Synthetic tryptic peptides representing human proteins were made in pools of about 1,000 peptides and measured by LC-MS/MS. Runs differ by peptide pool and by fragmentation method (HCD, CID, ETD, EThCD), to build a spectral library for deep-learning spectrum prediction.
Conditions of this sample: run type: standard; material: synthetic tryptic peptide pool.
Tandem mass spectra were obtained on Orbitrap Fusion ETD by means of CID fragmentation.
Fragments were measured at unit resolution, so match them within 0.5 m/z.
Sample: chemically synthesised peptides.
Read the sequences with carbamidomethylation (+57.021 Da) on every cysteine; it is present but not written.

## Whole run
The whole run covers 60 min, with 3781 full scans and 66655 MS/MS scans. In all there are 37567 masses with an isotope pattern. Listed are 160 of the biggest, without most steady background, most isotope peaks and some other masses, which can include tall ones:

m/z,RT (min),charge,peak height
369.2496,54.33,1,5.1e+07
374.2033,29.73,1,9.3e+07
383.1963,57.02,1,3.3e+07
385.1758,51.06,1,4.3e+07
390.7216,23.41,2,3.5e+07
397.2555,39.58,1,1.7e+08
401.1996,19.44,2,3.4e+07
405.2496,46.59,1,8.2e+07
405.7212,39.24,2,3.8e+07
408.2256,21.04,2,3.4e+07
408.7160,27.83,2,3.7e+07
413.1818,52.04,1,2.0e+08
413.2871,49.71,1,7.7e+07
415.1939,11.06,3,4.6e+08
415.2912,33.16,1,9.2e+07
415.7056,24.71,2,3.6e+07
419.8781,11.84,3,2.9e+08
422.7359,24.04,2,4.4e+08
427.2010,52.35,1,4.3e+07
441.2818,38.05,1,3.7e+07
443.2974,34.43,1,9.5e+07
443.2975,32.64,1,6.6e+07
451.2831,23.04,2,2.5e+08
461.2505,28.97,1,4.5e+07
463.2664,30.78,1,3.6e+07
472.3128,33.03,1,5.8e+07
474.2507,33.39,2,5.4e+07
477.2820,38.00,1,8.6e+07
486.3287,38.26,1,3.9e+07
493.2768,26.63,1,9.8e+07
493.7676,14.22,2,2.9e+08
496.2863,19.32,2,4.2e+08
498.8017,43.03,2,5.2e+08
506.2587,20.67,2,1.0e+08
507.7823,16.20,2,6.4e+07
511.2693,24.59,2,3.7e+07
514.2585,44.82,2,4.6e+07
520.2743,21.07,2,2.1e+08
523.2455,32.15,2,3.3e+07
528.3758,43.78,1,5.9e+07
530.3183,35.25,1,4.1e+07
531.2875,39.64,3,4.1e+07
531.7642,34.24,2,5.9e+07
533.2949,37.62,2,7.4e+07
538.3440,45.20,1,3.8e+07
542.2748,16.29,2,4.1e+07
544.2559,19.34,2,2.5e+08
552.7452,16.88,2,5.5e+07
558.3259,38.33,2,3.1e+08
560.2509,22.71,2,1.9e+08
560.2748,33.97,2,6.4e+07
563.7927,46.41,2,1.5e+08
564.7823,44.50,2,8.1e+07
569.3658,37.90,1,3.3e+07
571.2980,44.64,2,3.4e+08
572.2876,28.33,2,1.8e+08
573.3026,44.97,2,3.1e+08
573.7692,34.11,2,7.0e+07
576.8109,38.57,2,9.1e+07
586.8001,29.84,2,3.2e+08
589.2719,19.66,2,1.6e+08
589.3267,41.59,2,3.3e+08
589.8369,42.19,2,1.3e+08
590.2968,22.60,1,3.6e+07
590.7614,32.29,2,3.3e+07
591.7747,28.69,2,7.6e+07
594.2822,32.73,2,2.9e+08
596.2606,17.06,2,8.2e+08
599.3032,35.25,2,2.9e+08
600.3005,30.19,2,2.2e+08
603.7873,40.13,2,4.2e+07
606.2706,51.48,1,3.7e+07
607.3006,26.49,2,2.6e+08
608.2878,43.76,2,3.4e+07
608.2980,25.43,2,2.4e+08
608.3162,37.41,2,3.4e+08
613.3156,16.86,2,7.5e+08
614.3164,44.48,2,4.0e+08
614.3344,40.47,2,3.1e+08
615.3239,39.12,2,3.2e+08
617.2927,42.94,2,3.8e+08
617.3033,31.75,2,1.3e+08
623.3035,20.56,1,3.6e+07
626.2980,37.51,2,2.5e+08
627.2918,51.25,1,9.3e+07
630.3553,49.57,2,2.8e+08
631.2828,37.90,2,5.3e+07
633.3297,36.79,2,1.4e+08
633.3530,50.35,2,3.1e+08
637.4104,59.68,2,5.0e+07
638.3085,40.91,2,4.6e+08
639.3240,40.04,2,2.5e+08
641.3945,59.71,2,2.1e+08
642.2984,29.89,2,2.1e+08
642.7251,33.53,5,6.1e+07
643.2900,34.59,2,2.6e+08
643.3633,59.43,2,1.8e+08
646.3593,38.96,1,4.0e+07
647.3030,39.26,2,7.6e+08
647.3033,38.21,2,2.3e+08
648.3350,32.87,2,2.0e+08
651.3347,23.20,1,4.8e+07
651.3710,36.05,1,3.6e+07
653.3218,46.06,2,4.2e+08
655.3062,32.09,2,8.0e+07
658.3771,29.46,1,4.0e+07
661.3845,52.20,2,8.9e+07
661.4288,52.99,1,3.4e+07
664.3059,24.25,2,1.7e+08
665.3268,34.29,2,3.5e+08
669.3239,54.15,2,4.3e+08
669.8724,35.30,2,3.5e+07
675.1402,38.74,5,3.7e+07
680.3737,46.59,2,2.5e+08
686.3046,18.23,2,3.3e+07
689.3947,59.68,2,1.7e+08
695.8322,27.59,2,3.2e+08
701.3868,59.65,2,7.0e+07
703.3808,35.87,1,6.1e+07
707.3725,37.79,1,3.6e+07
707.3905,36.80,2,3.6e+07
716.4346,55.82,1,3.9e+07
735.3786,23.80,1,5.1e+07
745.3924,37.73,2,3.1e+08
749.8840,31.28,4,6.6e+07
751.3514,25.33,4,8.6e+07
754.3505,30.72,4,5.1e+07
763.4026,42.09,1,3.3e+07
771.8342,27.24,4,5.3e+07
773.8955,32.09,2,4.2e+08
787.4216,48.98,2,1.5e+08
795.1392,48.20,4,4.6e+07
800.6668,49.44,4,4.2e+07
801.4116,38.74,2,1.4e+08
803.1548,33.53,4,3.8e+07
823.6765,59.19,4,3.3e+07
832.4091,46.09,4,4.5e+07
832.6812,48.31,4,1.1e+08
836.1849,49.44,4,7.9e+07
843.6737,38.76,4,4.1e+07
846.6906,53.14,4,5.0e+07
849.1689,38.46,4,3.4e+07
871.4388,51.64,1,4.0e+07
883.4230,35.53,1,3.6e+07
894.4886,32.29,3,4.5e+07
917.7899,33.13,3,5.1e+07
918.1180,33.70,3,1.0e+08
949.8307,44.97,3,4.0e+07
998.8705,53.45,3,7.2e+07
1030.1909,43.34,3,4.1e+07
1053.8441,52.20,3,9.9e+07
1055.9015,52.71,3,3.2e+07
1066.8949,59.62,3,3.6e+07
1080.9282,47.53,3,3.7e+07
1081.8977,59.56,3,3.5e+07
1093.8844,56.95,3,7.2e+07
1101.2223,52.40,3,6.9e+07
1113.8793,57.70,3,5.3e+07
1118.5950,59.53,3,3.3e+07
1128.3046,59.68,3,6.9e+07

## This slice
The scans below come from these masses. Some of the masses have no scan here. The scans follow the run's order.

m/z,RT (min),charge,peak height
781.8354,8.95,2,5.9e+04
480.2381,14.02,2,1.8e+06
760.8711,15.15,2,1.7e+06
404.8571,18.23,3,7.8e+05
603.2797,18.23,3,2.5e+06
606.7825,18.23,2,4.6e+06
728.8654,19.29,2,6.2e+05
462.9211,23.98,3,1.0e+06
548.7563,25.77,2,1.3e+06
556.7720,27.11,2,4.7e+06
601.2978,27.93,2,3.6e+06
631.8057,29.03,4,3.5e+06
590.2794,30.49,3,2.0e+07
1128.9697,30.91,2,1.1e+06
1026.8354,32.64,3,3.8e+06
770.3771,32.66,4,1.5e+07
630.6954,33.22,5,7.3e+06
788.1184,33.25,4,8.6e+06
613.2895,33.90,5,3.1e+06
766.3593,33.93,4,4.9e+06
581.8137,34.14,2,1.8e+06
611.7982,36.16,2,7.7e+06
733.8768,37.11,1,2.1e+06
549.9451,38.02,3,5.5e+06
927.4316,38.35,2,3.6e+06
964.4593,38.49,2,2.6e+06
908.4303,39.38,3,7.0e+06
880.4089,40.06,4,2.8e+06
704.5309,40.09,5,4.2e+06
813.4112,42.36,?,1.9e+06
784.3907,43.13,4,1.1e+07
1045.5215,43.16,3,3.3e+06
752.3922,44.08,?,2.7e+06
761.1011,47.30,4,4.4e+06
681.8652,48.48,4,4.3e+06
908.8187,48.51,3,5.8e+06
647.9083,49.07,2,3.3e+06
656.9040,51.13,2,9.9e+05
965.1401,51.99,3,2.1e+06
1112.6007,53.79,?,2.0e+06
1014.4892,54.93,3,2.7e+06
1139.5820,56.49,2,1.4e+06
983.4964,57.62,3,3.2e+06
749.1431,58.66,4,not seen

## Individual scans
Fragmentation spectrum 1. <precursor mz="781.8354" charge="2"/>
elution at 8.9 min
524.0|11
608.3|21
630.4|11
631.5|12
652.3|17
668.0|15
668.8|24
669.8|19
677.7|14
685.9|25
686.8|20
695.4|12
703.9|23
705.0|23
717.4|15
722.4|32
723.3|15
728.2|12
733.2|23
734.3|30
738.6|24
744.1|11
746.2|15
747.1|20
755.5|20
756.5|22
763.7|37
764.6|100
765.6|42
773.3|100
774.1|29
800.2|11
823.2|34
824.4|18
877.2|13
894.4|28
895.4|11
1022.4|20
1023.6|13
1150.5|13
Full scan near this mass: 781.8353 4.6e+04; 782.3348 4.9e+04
Shortlist: {"SPNNQQATNTCDGR": "99%"}
Marked peaks: 773.3: precursor-H2O 2+; 823.2: y7; 722.4: y6; 894.4: y8; 738.6: y13 2+; 608.3: y5; 1022.4: y9; 652.3: b6-NH3; 1150.5: y10; 1023.6: y9 M+1; 895.4: y8 M+1

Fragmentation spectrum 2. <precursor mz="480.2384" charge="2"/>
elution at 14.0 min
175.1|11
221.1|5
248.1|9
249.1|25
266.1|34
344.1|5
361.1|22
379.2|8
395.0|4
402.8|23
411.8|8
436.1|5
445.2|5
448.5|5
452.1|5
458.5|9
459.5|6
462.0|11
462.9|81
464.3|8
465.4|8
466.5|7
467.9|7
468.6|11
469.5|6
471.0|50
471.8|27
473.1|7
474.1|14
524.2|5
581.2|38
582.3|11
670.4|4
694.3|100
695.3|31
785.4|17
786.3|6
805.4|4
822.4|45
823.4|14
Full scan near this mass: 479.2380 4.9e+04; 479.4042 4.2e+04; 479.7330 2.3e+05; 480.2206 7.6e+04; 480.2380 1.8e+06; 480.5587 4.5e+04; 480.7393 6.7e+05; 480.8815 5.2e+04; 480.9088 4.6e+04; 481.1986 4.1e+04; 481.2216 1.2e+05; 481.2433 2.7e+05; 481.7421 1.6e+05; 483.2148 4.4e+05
Shortlist: {"HQLGYADR": "99%"}
Marked peaks: 694.3: y6; 471.0: precursor-H2O 2+; 822.4: y7; 581.2: y5; 266.1: b2; 695.3: y6 M+1; 249.1: b2-NH3; 402.8: y7-H2O 2+; 361.1: y3 or b3-H2O; 785.4: b7; 823.4: y7 M+1; 175.1: y1; 582.3: y5 M+1; 248.1: b2-H2O; 379.2: b3; 411.8: y7 2+; 786.3: b7 M+1; 344.1: y3-NH3; 436.1: b4; 524.2: y4; 805.4: y7-NH3; 670.4: b6

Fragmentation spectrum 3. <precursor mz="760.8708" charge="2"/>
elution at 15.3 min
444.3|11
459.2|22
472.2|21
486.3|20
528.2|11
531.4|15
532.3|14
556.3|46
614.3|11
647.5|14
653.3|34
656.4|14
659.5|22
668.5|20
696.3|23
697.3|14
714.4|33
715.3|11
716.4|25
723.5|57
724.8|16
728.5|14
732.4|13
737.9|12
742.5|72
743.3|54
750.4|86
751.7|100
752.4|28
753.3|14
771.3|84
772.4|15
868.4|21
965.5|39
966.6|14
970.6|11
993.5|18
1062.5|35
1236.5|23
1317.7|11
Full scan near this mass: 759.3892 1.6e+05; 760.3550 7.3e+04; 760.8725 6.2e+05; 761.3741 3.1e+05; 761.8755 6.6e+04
Shortlist: {"GGAVGGEKDPPPPGTQG": "99%"}
Marked peaks: 751.7: precursor-H2O 2+; 750.4: y8; 771.3: b9; 723.5: b16 2+ or y16-H2O 2+; 556.3: y6; 965.5: b11; 1062.5: b12; 653.3: y7; 1236.5: y13; 659.5: b15 2+ or y14-H2O 2+; 459.2: y5; 868.4: b10; 668.5: y14 2+; 993.5: y10; 772.4: b9 M+1; 656.4: b8; 966.6: b11 M+1; 732.4: y8-H2O or y16 2+; 528.2: b7; 1317.7: b15

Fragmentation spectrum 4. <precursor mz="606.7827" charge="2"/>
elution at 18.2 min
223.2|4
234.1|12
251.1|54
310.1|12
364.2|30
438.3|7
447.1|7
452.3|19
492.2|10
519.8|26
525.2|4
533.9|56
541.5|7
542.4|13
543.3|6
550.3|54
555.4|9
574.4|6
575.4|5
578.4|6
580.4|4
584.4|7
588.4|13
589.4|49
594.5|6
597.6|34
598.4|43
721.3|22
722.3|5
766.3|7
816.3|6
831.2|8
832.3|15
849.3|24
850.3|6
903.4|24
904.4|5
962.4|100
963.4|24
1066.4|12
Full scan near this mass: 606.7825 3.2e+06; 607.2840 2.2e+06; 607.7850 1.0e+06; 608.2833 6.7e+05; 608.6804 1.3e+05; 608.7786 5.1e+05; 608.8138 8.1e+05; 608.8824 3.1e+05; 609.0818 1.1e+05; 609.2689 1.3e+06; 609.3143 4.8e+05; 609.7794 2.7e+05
Shortlist: {"LHLQNCHYQ": "99%"}
Marked peaks: 962.4: y7; 533.9: b8 2+; 251.1: b2; 550.3: y8 2+; 597.6: precursor-H2O 2+; 364.2: b3; 963.4: y7 M+1; 849.3: y6; 903.4: b7; 721.3: y5; 452.3: b7 2+; 832.3: y6-NH3; 588.4: b5-H2O; 310.1: y2; 234.1: b2-NH3; 1066.4: b8; 492.2: b4; 831.2: y6-H2O; 766.3: b6; 447.1: y3; 850.3: y6 M+1; 904.4: b7 M+1; 722.3: y5 M+1; 223.2: a2

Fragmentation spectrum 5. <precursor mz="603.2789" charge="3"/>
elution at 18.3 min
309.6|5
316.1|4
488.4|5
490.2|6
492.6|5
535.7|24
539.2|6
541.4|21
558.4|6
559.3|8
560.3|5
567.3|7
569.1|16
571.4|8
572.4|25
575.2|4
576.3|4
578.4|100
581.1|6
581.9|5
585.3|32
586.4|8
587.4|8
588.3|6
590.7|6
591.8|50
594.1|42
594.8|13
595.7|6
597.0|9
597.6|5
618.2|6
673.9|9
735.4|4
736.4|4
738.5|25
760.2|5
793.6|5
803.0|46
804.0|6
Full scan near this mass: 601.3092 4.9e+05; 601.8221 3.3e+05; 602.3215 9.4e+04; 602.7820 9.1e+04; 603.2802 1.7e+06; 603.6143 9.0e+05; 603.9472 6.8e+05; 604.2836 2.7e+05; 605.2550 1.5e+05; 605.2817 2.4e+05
Shortlist: {"HSQHQPPHLHFEEQG": "80%"}
Marked peaks: 578.4: b14 3+; 591.8: b10-H2O 2+ or b10-NH3 2+; 803.0: b13 2+; 738.5: b12 2+; 535.7: b13 3+; 673.9: b11 2+; 618.2: b5; 490.2: b4; 316.1: y3-NH3

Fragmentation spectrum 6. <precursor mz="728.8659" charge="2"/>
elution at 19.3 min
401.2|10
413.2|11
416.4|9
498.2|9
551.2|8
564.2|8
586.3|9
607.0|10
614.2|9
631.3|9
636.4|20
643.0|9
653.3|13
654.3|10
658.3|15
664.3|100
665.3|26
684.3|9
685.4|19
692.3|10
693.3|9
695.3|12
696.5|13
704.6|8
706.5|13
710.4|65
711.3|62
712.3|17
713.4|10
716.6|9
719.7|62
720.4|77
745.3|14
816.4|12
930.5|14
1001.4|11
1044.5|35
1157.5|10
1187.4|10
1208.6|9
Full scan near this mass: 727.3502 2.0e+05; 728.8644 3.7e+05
Shortlist: {"NANINNANNTALGR": "99%"}
Marked peaks: 719.7: precursor-H2O 2+; 1044.5: y10; 636.4: y12 2+; 930.5: y9; 745.3: y7; 816.4: y8; 695.3: b7-NH3; 413.2: b4; 1157.5: y11; 1208.6: b12-NH3; 416.4: y4; 631.3: y6; 684.3: a7

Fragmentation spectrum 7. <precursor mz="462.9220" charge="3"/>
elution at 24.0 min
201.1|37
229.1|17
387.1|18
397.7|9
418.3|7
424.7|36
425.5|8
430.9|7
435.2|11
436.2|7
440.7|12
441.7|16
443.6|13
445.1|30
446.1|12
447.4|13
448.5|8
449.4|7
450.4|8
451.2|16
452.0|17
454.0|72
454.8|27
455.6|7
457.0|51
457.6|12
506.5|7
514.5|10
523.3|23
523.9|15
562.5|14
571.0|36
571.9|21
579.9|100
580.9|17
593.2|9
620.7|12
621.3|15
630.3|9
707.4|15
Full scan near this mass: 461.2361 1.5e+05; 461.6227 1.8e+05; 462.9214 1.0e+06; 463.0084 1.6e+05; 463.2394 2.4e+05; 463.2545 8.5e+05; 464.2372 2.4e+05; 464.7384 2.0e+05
Shortlist: {"DLLNHSPHVQVK": "99%"}
Marked peaks: 579.9: y10 2+; 457.0: precursor-H2O 3+; 201.1: a2; 571.0: b10 2+ or y10-H2O 2+; 424.7: y11 3+; 523.3: y9 2+; 387.1: y10 3+; 229.1: b2; 707.4: y6; 562.5: b10-H2O 2+; 397.7: y7 2+

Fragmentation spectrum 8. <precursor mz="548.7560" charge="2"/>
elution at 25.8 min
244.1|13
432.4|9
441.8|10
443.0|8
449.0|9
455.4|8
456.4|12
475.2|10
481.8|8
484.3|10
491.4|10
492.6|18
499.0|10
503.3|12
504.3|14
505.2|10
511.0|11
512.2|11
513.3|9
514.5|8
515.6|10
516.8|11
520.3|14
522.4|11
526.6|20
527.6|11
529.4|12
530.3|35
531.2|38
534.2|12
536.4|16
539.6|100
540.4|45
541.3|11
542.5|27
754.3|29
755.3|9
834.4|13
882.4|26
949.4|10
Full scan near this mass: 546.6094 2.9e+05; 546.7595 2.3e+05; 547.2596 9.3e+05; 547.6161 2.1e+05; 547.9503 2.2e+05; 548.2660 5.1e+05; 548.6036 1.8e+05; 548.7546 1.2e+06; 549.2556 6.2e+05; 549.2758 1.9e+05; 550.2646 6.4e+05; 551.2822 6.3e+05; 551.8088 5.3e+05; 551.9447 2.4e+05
Shortlist: {"LTQPHAWDE": "99%"}
Marked peaks: 539.6: precursor-H2O 2+; 754.3: y6; 882.4: y7; 520.3: y4; 834.4: b7; 949.4: b8; 441.8: y7 2+; 755.3: y6 M+1; 449.0: y3

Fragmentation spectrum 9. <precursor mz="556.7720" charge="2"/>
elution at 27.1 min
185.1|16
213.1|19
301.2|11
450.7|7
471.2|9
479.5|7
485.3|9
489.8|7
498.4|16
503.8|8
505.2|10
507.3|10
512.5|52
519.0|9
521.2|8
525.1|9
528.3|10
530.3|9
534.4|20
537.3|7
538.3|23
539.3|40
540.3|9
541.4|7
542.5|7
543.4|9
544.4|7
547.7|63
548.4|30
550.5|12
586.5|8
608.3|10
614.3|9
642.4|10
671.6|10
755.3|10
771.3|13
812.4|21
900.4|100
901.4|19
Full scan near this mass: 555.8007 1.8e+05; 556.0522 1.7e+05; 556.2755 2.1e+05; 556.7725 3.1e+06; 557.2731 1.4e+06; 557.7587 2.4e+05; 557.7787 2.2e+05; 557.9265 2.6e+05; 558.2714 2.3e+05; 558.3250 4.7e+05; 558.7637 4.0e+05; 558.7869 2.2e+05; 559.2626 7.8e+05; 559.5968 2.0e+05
Shortlist: {"VIEEHFGPNA": "99%"}
Marked peaks: 900.4: y8; 547.7: precursor-H2O 2+; 512.5: b9 2+; 812.4: b7; 901.4: y8 M+1; 213.1: b2; 185.1: a2; 498.4: y9-H2O 2+; 771.3: y7; 301.2: y3; 608.3: b5; 755.3: b6; 642.4: y6; 505.2: y5; 507.3: y9 2+; 471.2: b4; 450.7: y8 2+

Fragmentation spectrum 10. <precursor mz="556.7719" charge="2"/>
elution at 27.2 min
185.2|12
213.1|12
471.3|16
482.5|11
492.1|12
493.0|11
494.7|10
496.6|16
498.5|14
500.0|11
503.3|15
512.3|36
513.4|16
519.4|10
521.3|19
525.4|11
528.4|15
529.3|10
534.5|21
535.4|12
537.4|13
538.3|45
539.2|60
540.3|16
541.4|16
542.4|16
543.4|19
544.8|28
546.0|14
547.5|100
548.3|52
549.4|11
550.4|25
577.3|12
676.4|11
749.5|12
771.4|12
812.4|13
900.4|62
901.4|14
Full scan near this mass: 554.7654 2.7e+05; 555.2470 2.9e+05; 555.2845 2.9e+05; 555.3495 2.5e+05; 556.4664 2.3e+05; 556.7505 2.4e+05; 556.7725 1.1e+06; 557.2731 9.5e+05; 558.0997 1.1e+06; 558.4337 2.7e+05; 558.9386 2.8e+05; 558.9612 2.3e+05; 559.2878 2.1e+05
The same precursor as scan 9 and at about the same time. Recurring here: that scan's b2, b4, b7, b9 2+, y7 and y8.
Shortlist: {"VIEEHFGPNA": "99%"}
Marked peaks: 547.5: precursor-H2O 2+; 900.4: y8; 512.3: b9 2+; 471.3: b4; 901.4: y8 M+1; 812.4: b7; 185.2: a2; 771.4: y7; 213.1: b2

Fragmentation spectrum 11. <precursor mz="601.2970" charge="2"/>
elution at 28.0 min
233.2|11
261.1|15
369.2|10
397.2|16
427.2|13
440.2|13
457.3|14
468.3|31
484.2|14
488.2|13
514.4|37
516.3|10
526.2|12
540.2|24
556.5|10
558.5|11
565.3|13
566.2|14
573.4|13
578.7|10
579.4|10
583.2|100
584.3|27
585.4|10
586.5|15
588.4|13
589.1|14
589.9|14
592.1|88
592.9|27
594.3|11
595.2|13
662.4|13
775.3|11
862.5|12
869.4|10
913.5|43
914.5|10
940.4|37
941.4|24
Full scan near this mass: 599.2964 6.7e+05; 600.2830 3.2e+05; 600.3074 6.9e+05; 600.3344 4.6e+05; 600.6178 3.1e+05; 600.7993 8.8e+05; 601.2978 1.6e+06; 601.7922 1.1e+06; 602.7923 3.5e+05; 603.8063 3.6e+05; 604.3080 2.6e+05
Shortlist: {"SSNPYLLSHPS": "99%"}
Marked peaks: 592.1: precursor-H2O 2+; 913.5: y8; 514.4: y9 2+; 540.2: y5; 261.1: a3; 457.3: y8 2+; 662.4: b6; 427.2: y4; 862.5: b8; 775.3: b7; 914.5: y8 M+1; 369.2: b4-NH3

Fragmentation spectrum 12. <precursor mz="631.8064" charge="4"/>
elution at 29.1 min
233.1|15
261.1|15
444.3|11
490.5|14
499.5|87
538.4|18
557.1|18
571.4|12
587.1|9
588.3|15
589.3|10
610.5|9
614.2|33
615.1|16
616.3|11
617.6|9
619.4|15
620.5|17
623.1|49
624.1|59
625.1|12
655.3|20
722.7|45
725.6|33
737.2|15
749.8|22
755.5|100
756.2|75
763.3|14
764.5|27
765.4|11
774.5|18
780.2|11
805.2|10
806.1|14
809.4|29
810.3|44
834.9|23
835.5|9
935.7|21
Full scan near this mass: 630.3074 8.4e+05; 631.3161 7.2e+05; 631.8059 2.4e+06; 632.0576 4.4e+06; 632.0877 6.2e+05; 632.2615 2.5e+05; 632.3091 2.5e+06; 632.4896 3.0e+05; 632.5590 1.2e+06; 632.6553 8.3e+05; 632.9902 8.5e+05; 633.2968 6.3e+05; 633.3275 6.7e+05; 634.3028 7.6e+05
Shortlist: {"PYVSAHPYCPLIEPHNTSTAGGR": "99%"}
Marked peaks: 755.5: y21 3+ or b13-H2O 2+; 499.5: y10 2+; 624.1: y17 3+; 722.7: y20 3+ or b19 3+; 725.6: y14 2+; 764.5: b13 2+; 935.7: y17 2+; 655.3: b6; 538.4: b9 2+; 620.5: y12 2+; 233.1: a2; 261.1: b2; 763.3: y8; 444.3: y5-NH3; 587.1: b10 2+

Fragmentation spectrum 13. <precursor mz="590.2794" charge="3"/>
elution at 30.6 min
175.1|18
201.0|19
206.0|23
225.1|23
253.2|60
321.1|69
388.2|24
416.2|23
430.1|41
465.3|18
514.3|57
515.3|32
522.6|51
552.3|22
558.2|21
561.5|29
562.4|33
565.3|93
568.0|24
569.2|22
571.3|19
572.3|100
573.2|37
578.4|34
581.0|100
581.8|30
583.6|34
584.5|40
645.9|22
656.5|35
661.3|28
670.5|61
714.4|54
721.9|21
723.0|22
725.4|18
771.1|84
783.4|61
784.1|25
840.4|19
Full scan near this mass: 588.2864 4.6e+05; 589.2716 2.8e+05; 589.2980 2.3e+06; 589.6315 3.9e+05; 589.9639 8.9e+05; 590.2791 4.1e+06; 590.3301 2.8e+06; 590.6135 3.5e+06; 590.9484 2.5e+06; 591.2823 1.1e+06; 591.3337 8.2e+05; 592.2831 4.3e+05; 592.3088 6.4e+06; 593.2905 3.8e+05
Shortlist: {"DILHLAEHDGTHPEQG": "90%"}
Marked peaks: 771.1: y14 2+; 783.4: b14 2+; 670.5: b12 2+; 714.4: y13 2+; 522.6: b9 2+ or b14 3+; 430.1: y4; 584.5: precursor-H2O 3+; 661.3: b12-H2O 2+; 645.9: y12 2+; 840.4: y8; 201.0: a2; 725.4: y7; 465.3: b8 2+

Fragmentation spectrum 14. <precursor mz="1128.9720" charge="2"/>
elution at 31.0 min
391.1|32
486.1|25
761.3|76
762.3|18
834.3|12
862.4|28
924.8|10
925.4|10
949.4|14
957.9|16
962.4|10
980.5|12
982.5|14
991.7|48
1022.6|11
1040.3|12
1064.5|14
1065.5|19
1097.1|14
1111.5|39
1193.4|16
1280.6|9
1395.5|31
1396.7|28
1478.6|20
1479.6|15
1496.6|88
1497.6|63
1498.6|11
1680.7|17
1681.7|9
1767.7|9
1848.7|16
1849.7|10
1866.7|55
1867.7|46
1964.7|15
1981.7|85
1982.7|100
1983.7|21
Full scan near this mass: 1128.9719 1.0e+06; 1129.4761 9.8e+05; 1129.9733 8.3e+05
Shortlist: {"LTQPHAWDEDSDTPSSVDPC": "99%"}
Marked peaks: 1982.7: b18 M+1; 1496.6: b13; 1981.7: b18; 761.3: y7; 1497.6: b13 M+1; 1866.7: b17; 991.7: b18 2+; 1867.7: b17 M+1; 391.1: y3; 1395.5: b12; 862.4: y8; 1396.7: b12 M+1; 1478.6: b13-H2O; 762.3: y7 M+1; 1680.7: b15 or y15; 1193.4: b10; 1848.7: b17-H2O; 957.9: y17 2+; 1479.6: b13-H2O M+1; 1964.7: b18-NH3; 982.5: b18-H2O 2+; 949.4: b8; 1064.5: y10; 834.3: b7; 1849.7: b17-H2O M+1; 1767.7: b16; 1280.6: b11

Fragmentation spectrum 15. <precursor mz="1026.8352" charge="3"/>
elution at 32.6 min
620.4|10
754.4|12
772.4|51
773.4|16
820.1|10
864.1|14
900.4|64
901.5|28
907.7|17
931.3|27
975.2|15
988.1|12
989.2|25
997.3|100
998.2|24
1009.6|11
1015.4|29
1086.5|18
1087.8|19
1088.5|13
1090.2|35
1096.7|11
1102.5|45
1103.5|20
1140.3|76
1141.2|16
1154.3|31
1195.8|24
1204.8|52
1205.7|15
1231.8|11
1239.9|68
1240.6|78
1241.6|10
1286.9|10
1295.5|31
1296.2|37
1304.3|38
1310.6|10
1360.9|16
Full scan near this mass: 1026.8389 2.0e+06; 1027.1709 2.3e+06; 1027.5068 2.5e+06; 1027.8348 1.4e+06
Shortlist: {"TGEALQAESQAPKELSQAHSDGAPLWNSR": "90%"}
Marked peaks: 997.3: y18 2+; 1140.3: y21 2+; 1239.9: y23 2+; 900.4: y8; 1204.8: y22 2+; 772.4: y6; 1102.5: y10; 1304.3: y24 2+; 1090.2: b21 2+; 1154.3: b23 2+; 1015.4: y9 or b10; 901.5: y8 M+1; 931.3: y26 3+; 989.2: b19 2+; 1103.5: y10 M+1; 1087.8: y20-H2O 2+; 1086.5: b11; 907.7: y25 3+; 1360.9: y25 2+; 773.4: y6 M+1; 754.4: y6-H2O or y14-H2O 2+; 988.1: y18-H2O 2+; 1096.7: y20 2+; 620.4: y11 2+; 820.1: y15 2+; 1310.6: y12

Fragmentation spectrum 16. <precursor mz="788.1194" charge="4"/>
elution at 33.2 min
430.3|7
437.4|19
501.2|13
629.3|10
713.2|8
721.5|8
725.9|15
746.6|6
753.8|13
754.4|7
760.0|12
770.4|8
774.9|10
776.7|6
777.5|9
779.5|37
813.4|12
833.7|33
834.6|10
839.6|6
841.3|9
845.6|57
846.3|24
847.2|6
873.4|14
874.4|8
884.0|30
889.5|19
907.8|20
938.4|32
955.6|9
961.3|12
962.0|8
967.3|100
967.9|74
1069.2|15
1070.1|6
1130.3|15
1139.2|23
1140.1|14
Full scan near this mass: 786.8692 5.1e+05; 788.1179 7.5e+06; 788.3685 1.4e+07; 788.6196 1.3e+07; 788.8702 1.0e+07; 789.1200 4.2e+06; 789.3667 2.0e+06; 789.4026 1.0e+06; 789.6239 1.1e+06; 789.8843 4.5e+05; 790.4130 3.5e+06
Shortlist: {"SYSFMPHYPSSSLSSGHVHSTPFQAGTPR": "99%"}
Marked peaks: 967.3: y27 3+; 845.6: y24 3+; 833.7: y16 2+; 938.4: y26 3+; 884.0: b24 3+; 1139.2: b21 2+; 437.4: y8 2+; 1069.2: y21 2+; 873.4: y8; 501.2: y5; 760.0: b21 3+; 813.4: y23 3+; 629.3: y6; 777.5: b14-H2O 2+; 841.3: b23 3+; 713.2: b6; 874.4: y8 M+1; 430.3: y4; 746.6: y14 2+

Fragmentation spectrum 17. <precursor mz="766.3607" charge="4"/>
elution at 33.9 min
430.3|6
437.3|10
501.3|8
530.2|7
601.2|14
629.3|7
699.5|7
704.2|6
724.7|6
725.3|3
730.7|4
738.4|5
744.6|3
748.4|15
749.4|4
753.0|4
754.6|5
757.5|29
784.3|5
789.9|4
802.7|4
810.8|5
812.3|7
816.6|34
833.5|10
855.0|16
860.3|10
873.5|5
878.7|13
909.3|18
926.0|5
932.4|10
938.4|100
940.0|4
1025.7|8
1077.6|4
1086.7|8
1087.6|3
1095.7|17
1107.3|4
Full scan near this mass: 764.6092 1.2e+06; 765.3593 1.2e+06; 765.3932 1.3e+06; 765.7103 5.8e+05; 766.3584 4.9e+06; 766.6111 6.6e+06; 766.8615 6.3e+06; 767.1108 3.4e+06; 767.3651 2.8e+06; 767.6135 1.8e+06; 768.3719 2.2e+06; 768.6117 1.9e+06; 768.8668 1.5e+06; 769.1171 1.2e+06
Relative to scan 16, the neutral mass is about 87.03 Da lighter. Recurring here: that scan's y4, y5, y6, y8, y8 2+, y16 2+ and y26 3+. Shifted by that mass, divided by the ion's charge: scan 16's b21 2+ to 1095.7 (b20 2+ here), b24 3+ to 855.0 (b23 3+ here).
Shortlist: {"YSFMPHYPSSSLSSGHVHSTPFQAGTPR": "90%"}
Marked peaks: 938.4: y26 3+; 1095.7: b20 2+; 855.0: b23 3+; 878.7: b24 3+; 437.3: y8 2+; 833.5: y16 2+; 501.3: y5; 629.3: y6; 699.5: b12 2+; 430.3: y4; 873.5: y8; 789.9: y15 2+

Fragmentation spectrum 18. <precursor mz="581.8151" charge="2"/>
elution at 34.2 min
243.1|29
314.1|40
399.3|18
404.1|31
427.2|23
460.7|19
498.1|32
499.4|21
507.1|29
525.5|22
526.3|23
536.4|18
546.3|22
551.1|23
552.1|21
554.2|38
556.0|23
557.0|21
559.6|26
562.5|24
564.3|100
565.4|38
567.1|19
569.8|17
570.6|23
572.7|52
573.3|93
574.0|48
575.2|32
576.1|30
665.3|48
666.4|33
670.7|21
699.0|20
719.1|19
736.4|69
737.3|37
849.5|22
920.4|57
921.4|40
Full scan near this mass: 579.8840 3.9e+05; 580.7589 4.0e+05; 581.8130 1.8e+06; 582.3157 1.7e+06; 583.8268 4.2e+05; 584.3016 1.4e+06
Shortlist: {"IEALANFTQR": "99%"}
Marked peaks: 736.4: y6; 920.4: y8; 572.7: precursor-H2O 2+; 665.3: y5; 921.4: y8 M+1; 314.1: b3; 737.3: y6 M+1; 404.1: y3; 243.1: b2; 551.1: y4; 427.2: b4; 525.5: y9 2+; 849.5: y7; 460.7: y8 2+; 399.3: a4

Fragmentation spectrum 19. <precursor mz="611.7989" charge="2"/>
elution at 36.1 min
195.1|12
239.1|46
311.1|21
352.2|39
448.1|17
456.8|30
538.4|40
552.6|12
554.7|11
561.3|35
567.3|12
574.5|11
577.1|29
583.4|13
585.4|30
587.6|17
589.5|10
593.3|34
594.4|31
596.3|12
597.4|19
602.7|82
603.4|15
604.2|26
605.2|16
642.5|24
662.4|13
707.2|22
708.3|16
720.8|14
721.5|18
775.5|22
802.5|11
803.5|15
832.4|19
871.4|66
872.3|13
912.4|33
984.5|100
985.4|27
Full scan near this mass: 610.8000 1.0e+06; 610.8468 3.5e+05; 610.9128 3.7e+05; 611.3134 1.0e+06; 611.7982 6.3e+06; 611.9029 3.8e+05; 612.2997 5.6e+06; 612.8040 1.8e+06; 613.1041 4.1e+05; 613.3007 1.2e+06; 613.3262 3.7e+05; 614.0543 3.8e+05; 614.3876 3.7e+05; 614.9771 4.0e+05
Shortlist: {"THLYFLHYE": "99%"}
Marked peaks: 984.5: y7; 602.7: precursor-H2O 2+; 871.4: y6; 239.1: b2; 538.4: b8 2+; 352.2: b3; 561.3: y4; 912.4: b7; 456.8: b7 2+; 985.4: y7 M+1; 775.5: b6; 311.1: y2; 448.1: y3; 708.3: y5; 662.4: b5; 872.3: y6 M+1

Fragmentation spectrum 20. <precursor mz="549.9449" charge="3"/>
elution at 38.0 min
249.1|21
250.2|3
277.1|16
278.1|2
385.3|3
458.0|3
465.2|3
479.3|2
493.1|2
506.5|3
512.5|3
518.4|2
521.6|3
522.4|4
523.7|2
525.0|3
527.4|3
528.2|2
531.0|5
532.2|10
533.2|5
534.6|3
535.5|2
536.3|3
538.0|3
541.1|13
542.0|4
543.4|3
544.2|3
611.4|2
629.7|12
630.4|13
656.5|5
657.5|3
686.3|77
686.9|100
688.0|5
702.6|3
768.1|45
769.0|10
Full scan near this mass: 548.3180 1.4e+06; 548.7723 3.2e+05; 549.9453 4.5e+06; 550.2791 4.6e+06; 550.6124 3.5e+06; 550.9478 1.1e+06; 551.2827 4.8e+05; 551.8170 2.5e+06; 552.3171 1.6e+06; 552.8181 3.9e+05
Shortlist: {"IYICEAELFQHPK": "99%"}
Marked peaks: 686.3: y11 2+; 768.1: y12 2+; 249.1: a2; 277.1: b2; 541.1: y9-H2O 2+ or y9-NH3 2+; 629.7: y10 2+; 532.2: b4-H2O; 656.5: y5; 385.3: y6 2+

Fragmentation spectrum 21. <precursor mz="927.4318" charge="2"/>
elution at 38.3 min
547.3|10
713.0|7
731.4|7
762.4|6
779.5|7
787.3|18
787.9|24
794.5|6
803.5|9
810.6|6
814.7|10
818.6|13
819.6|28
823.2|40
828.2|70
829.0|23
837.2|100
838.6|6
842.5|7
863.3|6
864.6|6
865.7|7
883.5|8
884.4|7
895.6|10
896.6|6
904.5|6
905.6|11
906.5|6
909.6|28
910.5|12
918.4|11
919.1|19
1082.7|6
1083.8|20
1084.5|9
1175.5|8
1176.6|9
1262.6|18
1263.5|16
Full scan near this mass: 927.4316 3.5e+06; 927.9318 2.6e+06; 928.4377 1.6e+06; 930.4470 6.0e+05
Shortlist: {"TFTELSNENSALHEVY": "99%"}
Marked peaks: 837.2: b15 2+; 828.2: b15-H2O 2+; 1262.6: y11; 1263.5: y11 M+1; 818.6: y7; 918.4: precursor-H2O 2+; 547.3: y4; 1176.6: b11-H2O; 803.5: y14 2+; 1175.5: y10; 731.4: y6; 794.5: y14-H2O 2+; 904.5: b8-H2O

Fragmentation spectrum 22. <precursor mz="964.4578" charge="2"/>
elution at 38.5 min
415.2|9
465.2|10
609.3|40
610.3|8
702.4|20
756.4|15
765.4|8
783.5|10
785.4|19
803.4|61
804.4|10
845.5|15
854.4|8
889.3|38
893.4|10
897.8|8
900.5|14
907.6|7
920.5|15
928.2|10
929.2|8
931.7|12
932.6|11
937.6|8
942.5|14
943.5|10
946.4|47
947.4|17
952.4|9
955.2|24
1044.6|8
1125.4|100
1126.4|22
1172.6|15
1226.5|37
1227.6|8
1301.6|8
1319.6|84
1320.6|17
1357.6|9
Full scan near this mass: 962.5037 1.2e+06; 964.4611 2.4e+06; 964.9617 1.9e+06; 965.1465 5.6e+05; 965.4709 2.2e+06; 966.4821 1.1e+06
Shortlist: {"LKESLMTPGSGAFPYQSD": "99%"}
Marked peaks: 1125.4: y11; 1319.6: b13; 803.4: b7; 609.3: y5; 1226.5: y12; 1126.4: y11 M+1; 702.4: b6; 785.4: b7-H2O; 1320.6: b13 M+1; 756.4: y6; 1172.6: b12; 900.5: b8; 804.4: b7 M+1; 1357.6: y13; 1044.6: b10; 610.3: y5 M+1; 1227.6: y12 M+1; 1301.6: b13-H2O; 854.4: b16 2+

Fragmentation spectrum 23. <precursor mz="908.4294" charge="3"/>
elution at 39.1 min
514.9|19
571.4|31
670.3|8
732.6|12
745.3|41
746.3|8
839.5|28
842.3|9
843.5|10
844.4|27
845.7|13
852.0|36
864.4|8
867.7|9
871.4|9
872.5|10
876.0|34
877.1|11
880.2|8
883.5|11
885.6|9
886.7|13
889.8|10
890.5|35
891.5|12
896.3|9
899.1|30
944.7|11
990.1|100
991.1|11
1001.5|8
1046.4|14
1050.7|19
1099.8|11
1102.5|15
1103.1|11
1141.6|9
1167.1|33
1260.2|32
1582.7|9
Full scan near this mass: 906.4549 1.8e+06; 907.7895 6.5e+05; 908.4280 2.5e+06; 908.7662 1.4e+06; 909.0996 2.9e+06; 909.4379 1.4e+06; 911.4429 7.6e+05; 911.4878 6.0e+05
Shortlist: {"HYLSEELRLPPQTLEGDPGAEGEEG": "90%"}
Marked peaks: 990.1: b17 2+; 745.3: y8; 1167.1: b21 2+; 1260.2: b23 2+; 571.4: b9 2+; 839.5: b14 2+; 844.4: a7; 514.9: b8 2+; 1102.5: b20 2+; 1046.4: y11; 732.6: b12 2+; 883.5: b24 3+; 872.5: b7; 842.3: y9-H2O; 1141.6: b9; 1582.7: y16; 746.3: y8 M+1

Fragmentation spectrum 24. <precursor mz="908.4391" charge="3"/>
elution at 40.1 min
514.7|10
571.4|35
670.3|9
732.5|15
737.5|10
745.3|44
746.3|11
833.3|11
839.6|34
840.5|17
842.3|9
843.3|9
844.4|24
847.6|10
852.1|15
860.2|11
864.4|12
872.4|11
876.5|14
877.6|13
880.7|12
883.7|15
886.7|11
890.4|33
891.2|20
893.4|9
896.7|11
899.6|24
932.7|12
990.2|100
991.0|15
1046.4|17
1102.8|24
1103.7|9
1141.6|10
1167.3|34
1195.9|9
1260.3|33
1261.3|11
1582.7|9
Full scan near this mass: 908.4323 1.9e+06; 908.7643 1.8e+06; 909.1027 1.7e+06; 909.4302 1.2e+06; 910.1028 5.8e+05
Same precursor as scan 23. The peaks in common include scan 23's b17 2+, b20 2+, b21 2+, b23 2+, b24 3+, y8, y11 and y16.
Shortlist: {"HYLSEELRLPPQTLEGDPGAEGEEG": "90%"}
Marked peaks: 990.2: b17 2+; 745.3: y8; 571.4: b9 2+; 1167.3: b21 2+; 839.6: b14 2+; 1260.3: b23 2+; 1102.8: b20 2+; 844.4: a7; 1046.4: y11; 732.5: b12 2+; 883.7: b24 3+; 932.7: b16 2+; 872.4: b7; 860.2: y9; 746.3: y8 M+1; 1141.6: b9; 514.7: b8 2+; 842.3: y9-H2O; 1582.7: y16; 1195.9: b22 2+

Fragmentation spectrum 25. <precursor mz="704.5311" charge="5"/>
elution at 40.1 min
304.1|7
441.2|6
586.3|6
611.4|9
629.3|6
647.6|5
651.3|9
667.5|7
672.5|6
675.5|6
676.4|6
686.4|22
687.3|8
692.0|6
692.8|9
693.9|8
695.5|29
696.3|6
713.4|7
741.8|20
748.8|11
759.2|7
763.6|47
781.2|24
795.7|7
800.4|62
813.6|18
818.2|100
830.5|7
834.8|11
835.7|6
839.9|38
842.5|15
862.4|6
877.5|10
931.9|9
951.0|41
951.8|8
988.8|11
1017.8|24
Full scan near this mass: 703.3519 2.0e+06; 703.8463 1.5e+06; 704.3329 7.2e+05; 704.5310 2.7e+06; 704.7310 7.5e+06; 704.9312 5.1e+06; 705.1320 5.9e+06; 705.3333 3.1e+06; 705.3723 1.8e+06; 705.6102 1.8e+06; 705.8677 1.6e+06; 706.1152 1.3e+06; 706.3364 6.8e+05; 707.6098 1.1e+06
Shortlist: {"YSAFSLGYEFHAGHEYYYISTPTHNLHWK": "90%"}
Marked peaks: 951.0: y23 3+; 839.9: b15-H2O 2+; 1017.8: y25 3+; 988.8: y24 3+; 834.8: y20 3+; 748.8: y12 2+; 877.5: y21 3+; 931.9: y22 3+; 651.3: b6-H2O or y15 3+; 667.5: y11 2+; 304.1: b3-H2O; 830.5: y13 2+; 441.2: a4

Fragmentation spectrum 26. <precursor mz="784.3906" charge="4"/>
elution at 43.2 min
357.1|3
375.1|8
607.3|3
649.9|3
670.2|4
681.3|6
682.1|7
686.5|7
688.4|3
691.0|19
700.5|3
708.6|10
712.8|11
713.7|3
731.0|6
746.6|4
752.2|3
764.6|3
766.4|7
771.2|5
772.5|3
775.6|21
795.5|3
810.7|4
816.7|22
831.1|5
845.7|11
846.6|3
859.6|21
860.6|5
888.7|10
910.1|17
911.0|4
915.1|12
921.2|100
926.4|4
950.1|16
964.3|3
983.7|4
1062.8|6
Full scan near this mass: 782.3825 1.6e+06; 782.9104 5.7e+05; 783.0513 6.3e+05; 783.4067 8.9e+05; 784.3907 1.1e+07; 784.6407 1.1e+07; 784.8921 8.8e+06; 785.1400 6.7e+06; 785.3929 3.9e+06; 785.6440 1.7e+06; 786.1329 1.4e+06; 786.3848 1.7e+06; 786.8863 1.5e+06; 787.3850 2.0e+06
Shortlist: {"DGDSPESPILGTFTGAEVPSHLTSNSHILR": "90%"}
Marked peaks: 921.2: y26 3+; 816.7: y23 3+; 859.6: y16 2+; 910.1: y17 2+; 950.1: y27 3+ or b28 3+; 915.1: y26-H2O 3+; 845.7: y24 3+; 888.7: y25 3+; 375.1: b4; 1062.8: y20 2+; 731.0: y13 2+; 831.1: y15 2+; 983.7: y18 2+; 670.2: b7-H2O; 795.5: y14 2+; 688.4: b7; 357.1: b4-H2O

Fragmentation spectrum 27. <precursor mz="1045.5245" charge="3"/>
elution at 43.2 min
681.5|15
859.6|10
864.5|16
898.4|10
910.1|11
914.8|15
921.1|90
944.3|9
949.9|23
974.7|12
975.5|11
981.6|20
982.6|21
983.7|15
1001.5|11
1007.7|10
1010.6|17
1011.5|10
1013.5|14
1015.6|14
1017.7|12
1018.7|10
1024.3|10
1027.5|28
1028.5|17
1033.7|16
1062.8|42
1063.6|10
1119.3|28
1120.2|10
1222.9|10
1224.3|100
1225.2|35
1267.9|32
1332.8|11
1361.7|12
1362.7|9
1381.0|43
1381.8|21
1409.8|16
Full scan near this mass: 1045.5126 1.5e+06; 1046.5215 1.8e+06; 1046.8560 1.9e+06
Same neutral mass as scan 26, at another charge and at about the same time. Recurring here: scan 26's y16 2+, y17 2+, y20 2+ and y26 3+.
Shortlist: {"DGDSPESPILGTFTGAEVPSHLTSNSHILR": "90%"}
Marked peaks: 1224.3: y23 2+; 921.1: y26 3+; 1381.0: y26 2+; 1062.8: y20 2+; 1267.9: y24 2+; 1119.3: y21 2+; 949.9: y27 3+ or b28 3+; 681.5: y12 2+; 1361.7: y12; 910.1: y17 2+; 898.4: b9; 859.6: y16 2+; 1362.7: y12 M+1

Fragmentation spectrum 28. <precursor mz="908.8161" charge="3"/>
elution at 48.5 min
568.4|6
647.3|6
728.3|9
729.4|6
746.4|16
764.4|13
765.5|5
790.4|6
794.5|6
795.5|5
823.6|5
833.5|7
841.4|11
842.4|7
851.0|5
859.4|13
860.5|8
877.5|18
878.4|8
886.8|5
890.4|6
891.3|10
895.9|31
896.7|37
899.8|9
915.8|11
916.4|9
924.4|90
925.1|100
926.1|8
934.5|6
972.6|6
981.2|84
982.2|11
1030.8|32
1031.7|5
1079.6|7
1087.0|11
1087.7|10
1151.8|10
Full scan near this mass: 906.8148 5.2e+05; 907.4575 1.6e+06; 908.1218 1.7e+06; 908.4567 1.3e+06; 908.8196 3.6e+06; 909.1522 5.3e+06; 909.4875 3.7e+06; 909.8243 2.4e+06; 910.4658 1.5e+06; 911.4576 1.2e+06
Shortlist: {"SSTFELVLGPDQHAYTLALLGNHLK": "90%"}
Marked peaks: 924.4: y17 2+; 981.2: y18 2+; 1030.8: y19 2+; 895.9: y16 2+; 877.5: b8; 746.4: b7-H2O; 764.4: b7; 859.4: b8-H2O; 915.8: y17-H2O 2+; 1087.0: y20 2+; 1151.8: y21 2+; 916.4: b9-H2O; 878.4: b8 M+1; 860.5: b8-H2O M+1; 1079.6: y10; 794.5: y7; 934.5: b9; 647.3: b6-H2O; 568.4: y5; 823.6: b15 2+; 765.5: b7 M+1

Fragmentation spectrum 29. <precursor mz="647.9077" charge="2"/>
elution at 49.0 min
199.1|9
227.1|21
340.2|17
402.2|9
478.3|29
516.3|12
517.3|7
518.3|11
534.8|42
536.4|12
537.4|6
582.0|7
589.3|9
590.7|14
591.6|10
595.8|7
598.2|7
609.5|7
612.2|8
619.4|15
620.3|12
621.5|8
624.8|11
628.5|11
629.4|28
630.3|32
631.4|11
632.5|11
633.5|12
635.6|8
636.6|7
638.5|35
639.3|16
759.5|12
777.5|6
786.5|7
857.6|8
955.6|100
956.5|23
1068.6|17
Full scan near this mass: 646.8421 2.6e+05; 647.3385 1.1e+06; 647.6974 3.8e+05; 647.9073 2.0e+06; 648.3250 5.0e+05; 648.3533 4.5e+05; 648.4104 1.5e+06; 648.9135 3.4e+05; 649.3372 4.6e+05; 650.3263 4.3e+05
Shortlist: {"LLLPVLGAGSLNK": "99%"}
Marked peaks: 955.6: y10; 534.8: y11 2+; 638.5: precursor-H2O 2+; 478.3: y10 2+; 629.4: y7-NH3; 956.5: y10 M+1; 227.1: b2; 340.2: b3; 1068.6: y11; 759.5: y8; 536.4: b5; 518.3: y5; 589.3: y6; 199.1: a2; 777.5: b8

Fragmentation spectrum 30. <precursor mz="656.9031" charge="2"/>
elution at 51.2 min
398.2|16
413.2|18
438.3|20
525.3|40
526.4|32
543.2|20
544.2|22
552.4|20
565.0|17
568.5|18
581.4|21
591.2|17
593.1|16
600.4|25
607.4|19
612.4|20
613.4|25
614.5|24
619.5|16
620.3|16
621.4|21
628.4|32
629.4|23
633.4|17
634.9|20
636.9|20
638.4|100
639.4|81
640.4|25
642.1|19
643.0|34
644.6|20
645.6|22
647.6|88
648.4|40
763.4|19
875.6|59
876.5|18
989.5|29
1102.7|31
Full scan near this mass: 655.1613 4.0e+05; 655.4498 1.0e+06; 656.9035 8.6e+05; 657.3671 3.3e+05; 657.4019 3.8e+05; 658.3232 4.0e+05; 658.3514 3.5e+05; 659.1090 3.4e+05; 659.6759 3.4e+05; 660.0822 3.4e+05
Shortlist: {"PILNPLIYTLR": "80%", "PLLNPLIYTLR": "5%", "PLLNPIIYTLR": "5%", "PILNPIIYTLR": "5%"}
I/L variants: identical fragment masses.
Marked peaks for the first candidate: 647.6: precursor-H2O 2+; 875.6: y7; 1102.7: y9; 989.5: y8; 438.3: b4; 552.4: y4; 876.5: y7 M+1

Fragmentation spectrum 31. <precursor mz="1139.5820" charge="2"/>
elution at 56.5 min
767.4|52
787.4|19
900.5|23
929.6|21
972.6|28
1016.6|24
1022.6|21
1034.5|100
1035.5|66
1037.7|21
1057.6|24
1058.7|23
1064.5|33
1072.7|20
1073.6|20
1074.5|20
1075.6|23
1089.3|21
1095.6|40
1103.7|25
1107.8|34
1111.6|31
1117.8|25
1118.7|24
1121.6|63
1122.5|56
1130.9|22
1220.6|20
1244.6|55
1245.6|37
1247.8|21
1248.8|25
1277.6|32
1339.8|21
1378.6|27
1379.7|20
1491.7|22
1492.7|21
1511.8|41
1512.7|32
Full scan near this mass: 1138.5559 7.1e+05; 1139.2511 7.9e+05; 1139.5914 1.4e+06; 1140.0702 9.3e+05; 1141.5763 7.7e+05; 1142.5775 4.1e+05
Shortlist: {"YGDPIQILTGWPGIPTHNIDA": "90%"}
Marked peaks: 1034.5: y10; 1035.5: y10 M+1; 1244.6: b11; 767.4: y7; 1511.8: b14; 1245.6: b11 M+1; 1512.7: b14 M+1; 1277.6: y12; 1378.6: y13; 900.5: b8; 1491.7: y14; 1037.7: b19 2+; 1492.7: y14 M+1; 1379.7: y13 M+1; 1220.6: y11; 787.4: b7

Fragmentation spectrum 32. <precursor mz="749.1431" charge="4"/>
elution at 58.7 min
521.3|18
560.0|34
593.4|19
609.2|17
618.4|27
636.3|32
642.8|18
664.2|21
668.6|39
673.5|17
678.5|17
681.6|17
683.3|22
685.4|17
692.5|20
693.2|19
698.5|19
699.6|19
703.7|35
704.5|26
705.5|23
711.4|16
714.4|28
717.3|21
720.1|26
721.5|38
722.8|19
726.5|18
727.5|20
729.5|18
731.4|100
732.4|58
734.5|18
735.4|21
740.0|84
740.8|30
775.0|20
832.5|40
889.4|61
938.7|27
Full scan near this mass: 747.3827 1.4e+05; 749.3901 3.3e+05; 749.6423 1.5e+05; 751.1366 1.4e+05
Shortlist: {"HSAFEAAYQIVLDAAAGGLGHAHLFTVAR": "90%"}
Marked peaks: 889.4: y18 2+; 832.5: y17 2+; 668.6: y13 2+; 703.7: y14 2+; 560.0: b10 2+; 714.4: b7; 938.7: y19 2+; 775.0: y16 2+; 593.4: y5

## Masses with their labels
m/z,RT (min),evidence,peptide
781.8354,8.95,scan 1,SPNNQQATNTCDGR
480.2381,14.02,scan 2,HQLGYADR
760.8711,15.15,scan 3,GGAVGGEKDPPPPGTQG
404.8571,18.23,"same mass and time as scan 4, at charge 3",LHLQNCHYQ
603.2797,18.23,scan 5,HSQHQPPHLHFEEQG (uncertain)
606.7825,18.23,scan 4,LHLQNCHYQ
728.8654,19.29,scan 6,NANINNANNTALGR
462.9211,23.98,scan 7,DLLNHSPHVQVK
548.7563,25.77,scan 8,LTQPHAWDE
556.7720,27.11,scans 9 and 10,VIEEHFGPNA
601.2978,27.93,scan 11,SSNPYLLSHPS
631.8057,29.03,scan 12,PYVSAHPYCPLIEPHNTSTAGGR
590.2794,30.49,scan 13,DILHLAEHDGTHPEQG
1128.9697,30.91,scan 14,LTQPHAWDEDSDTPSSVDPC
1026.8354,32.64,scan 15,TGEALQAESQAPKELSQAHSDGAPLWNSR
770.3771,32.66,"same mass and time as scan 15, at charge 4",TGEALQAESQAPKELSQAHSDGAPLWNSR
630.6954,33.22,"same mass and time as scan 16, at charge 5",SYSFMPHYPSSSLSSGHVHSTPFQAGTPR
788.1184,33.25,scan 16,SYSFMPHYPSSSLSSGHVHSTPFQAGTPR
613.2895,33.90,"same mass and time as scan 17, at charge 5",YSFMPHYPSSSLSSGHVHSTPFQAGTPR
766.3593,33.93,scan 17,YSFMPHYPSSSLSSGHVHSTPFQAGTPR
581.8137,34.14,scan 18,IEALANFTQR
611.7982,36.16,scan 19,THLYFLHYE
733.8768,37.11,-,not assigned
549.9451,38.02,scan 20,IYICEAELFQHPK
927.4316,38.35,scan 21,TFTELSNENSALHEVY
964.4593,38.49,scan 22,LKESLMTPGSGAFPYQSD
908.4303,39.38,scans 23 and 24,HYLSEELRLPPQTLEGDPGAEGEEG
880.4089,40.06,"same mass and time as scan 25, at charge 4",YSAFSLGYEFHAGHEYYYISTPTHNLHWK
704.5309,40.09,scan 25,YSAFSLGYEFHAGHEYYYISTPTHNLHWK
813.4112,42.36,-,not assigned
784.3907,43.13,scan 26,DGDSPESPILGTFTGAEVPSHLTSNSHILR
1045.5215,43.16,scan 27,DGDSPESPILGTFTGAEVPSHLTSNSHILR
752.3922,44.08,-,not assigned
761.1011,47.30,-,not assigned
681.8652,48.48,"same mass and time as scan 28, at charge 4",SSTFELVLGPDQHAYTLALLGNHLK
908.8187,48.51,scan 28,SSTFELVLGPDQHAYTLALLGNHLK
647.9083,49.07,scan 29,LLLPVLGAGSLNK
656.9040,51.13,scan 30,PILNPLIYTLR (I or L uncertain)
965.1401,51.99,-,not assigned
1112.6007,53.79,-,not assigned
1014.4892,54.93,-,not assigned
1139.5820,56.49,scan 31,YGDPIQILTGWPGIPTHNIDA
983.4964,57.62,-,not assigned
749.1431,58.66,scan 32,HSAFEAAYQIVLDAAAGGLGHAHLFTVAR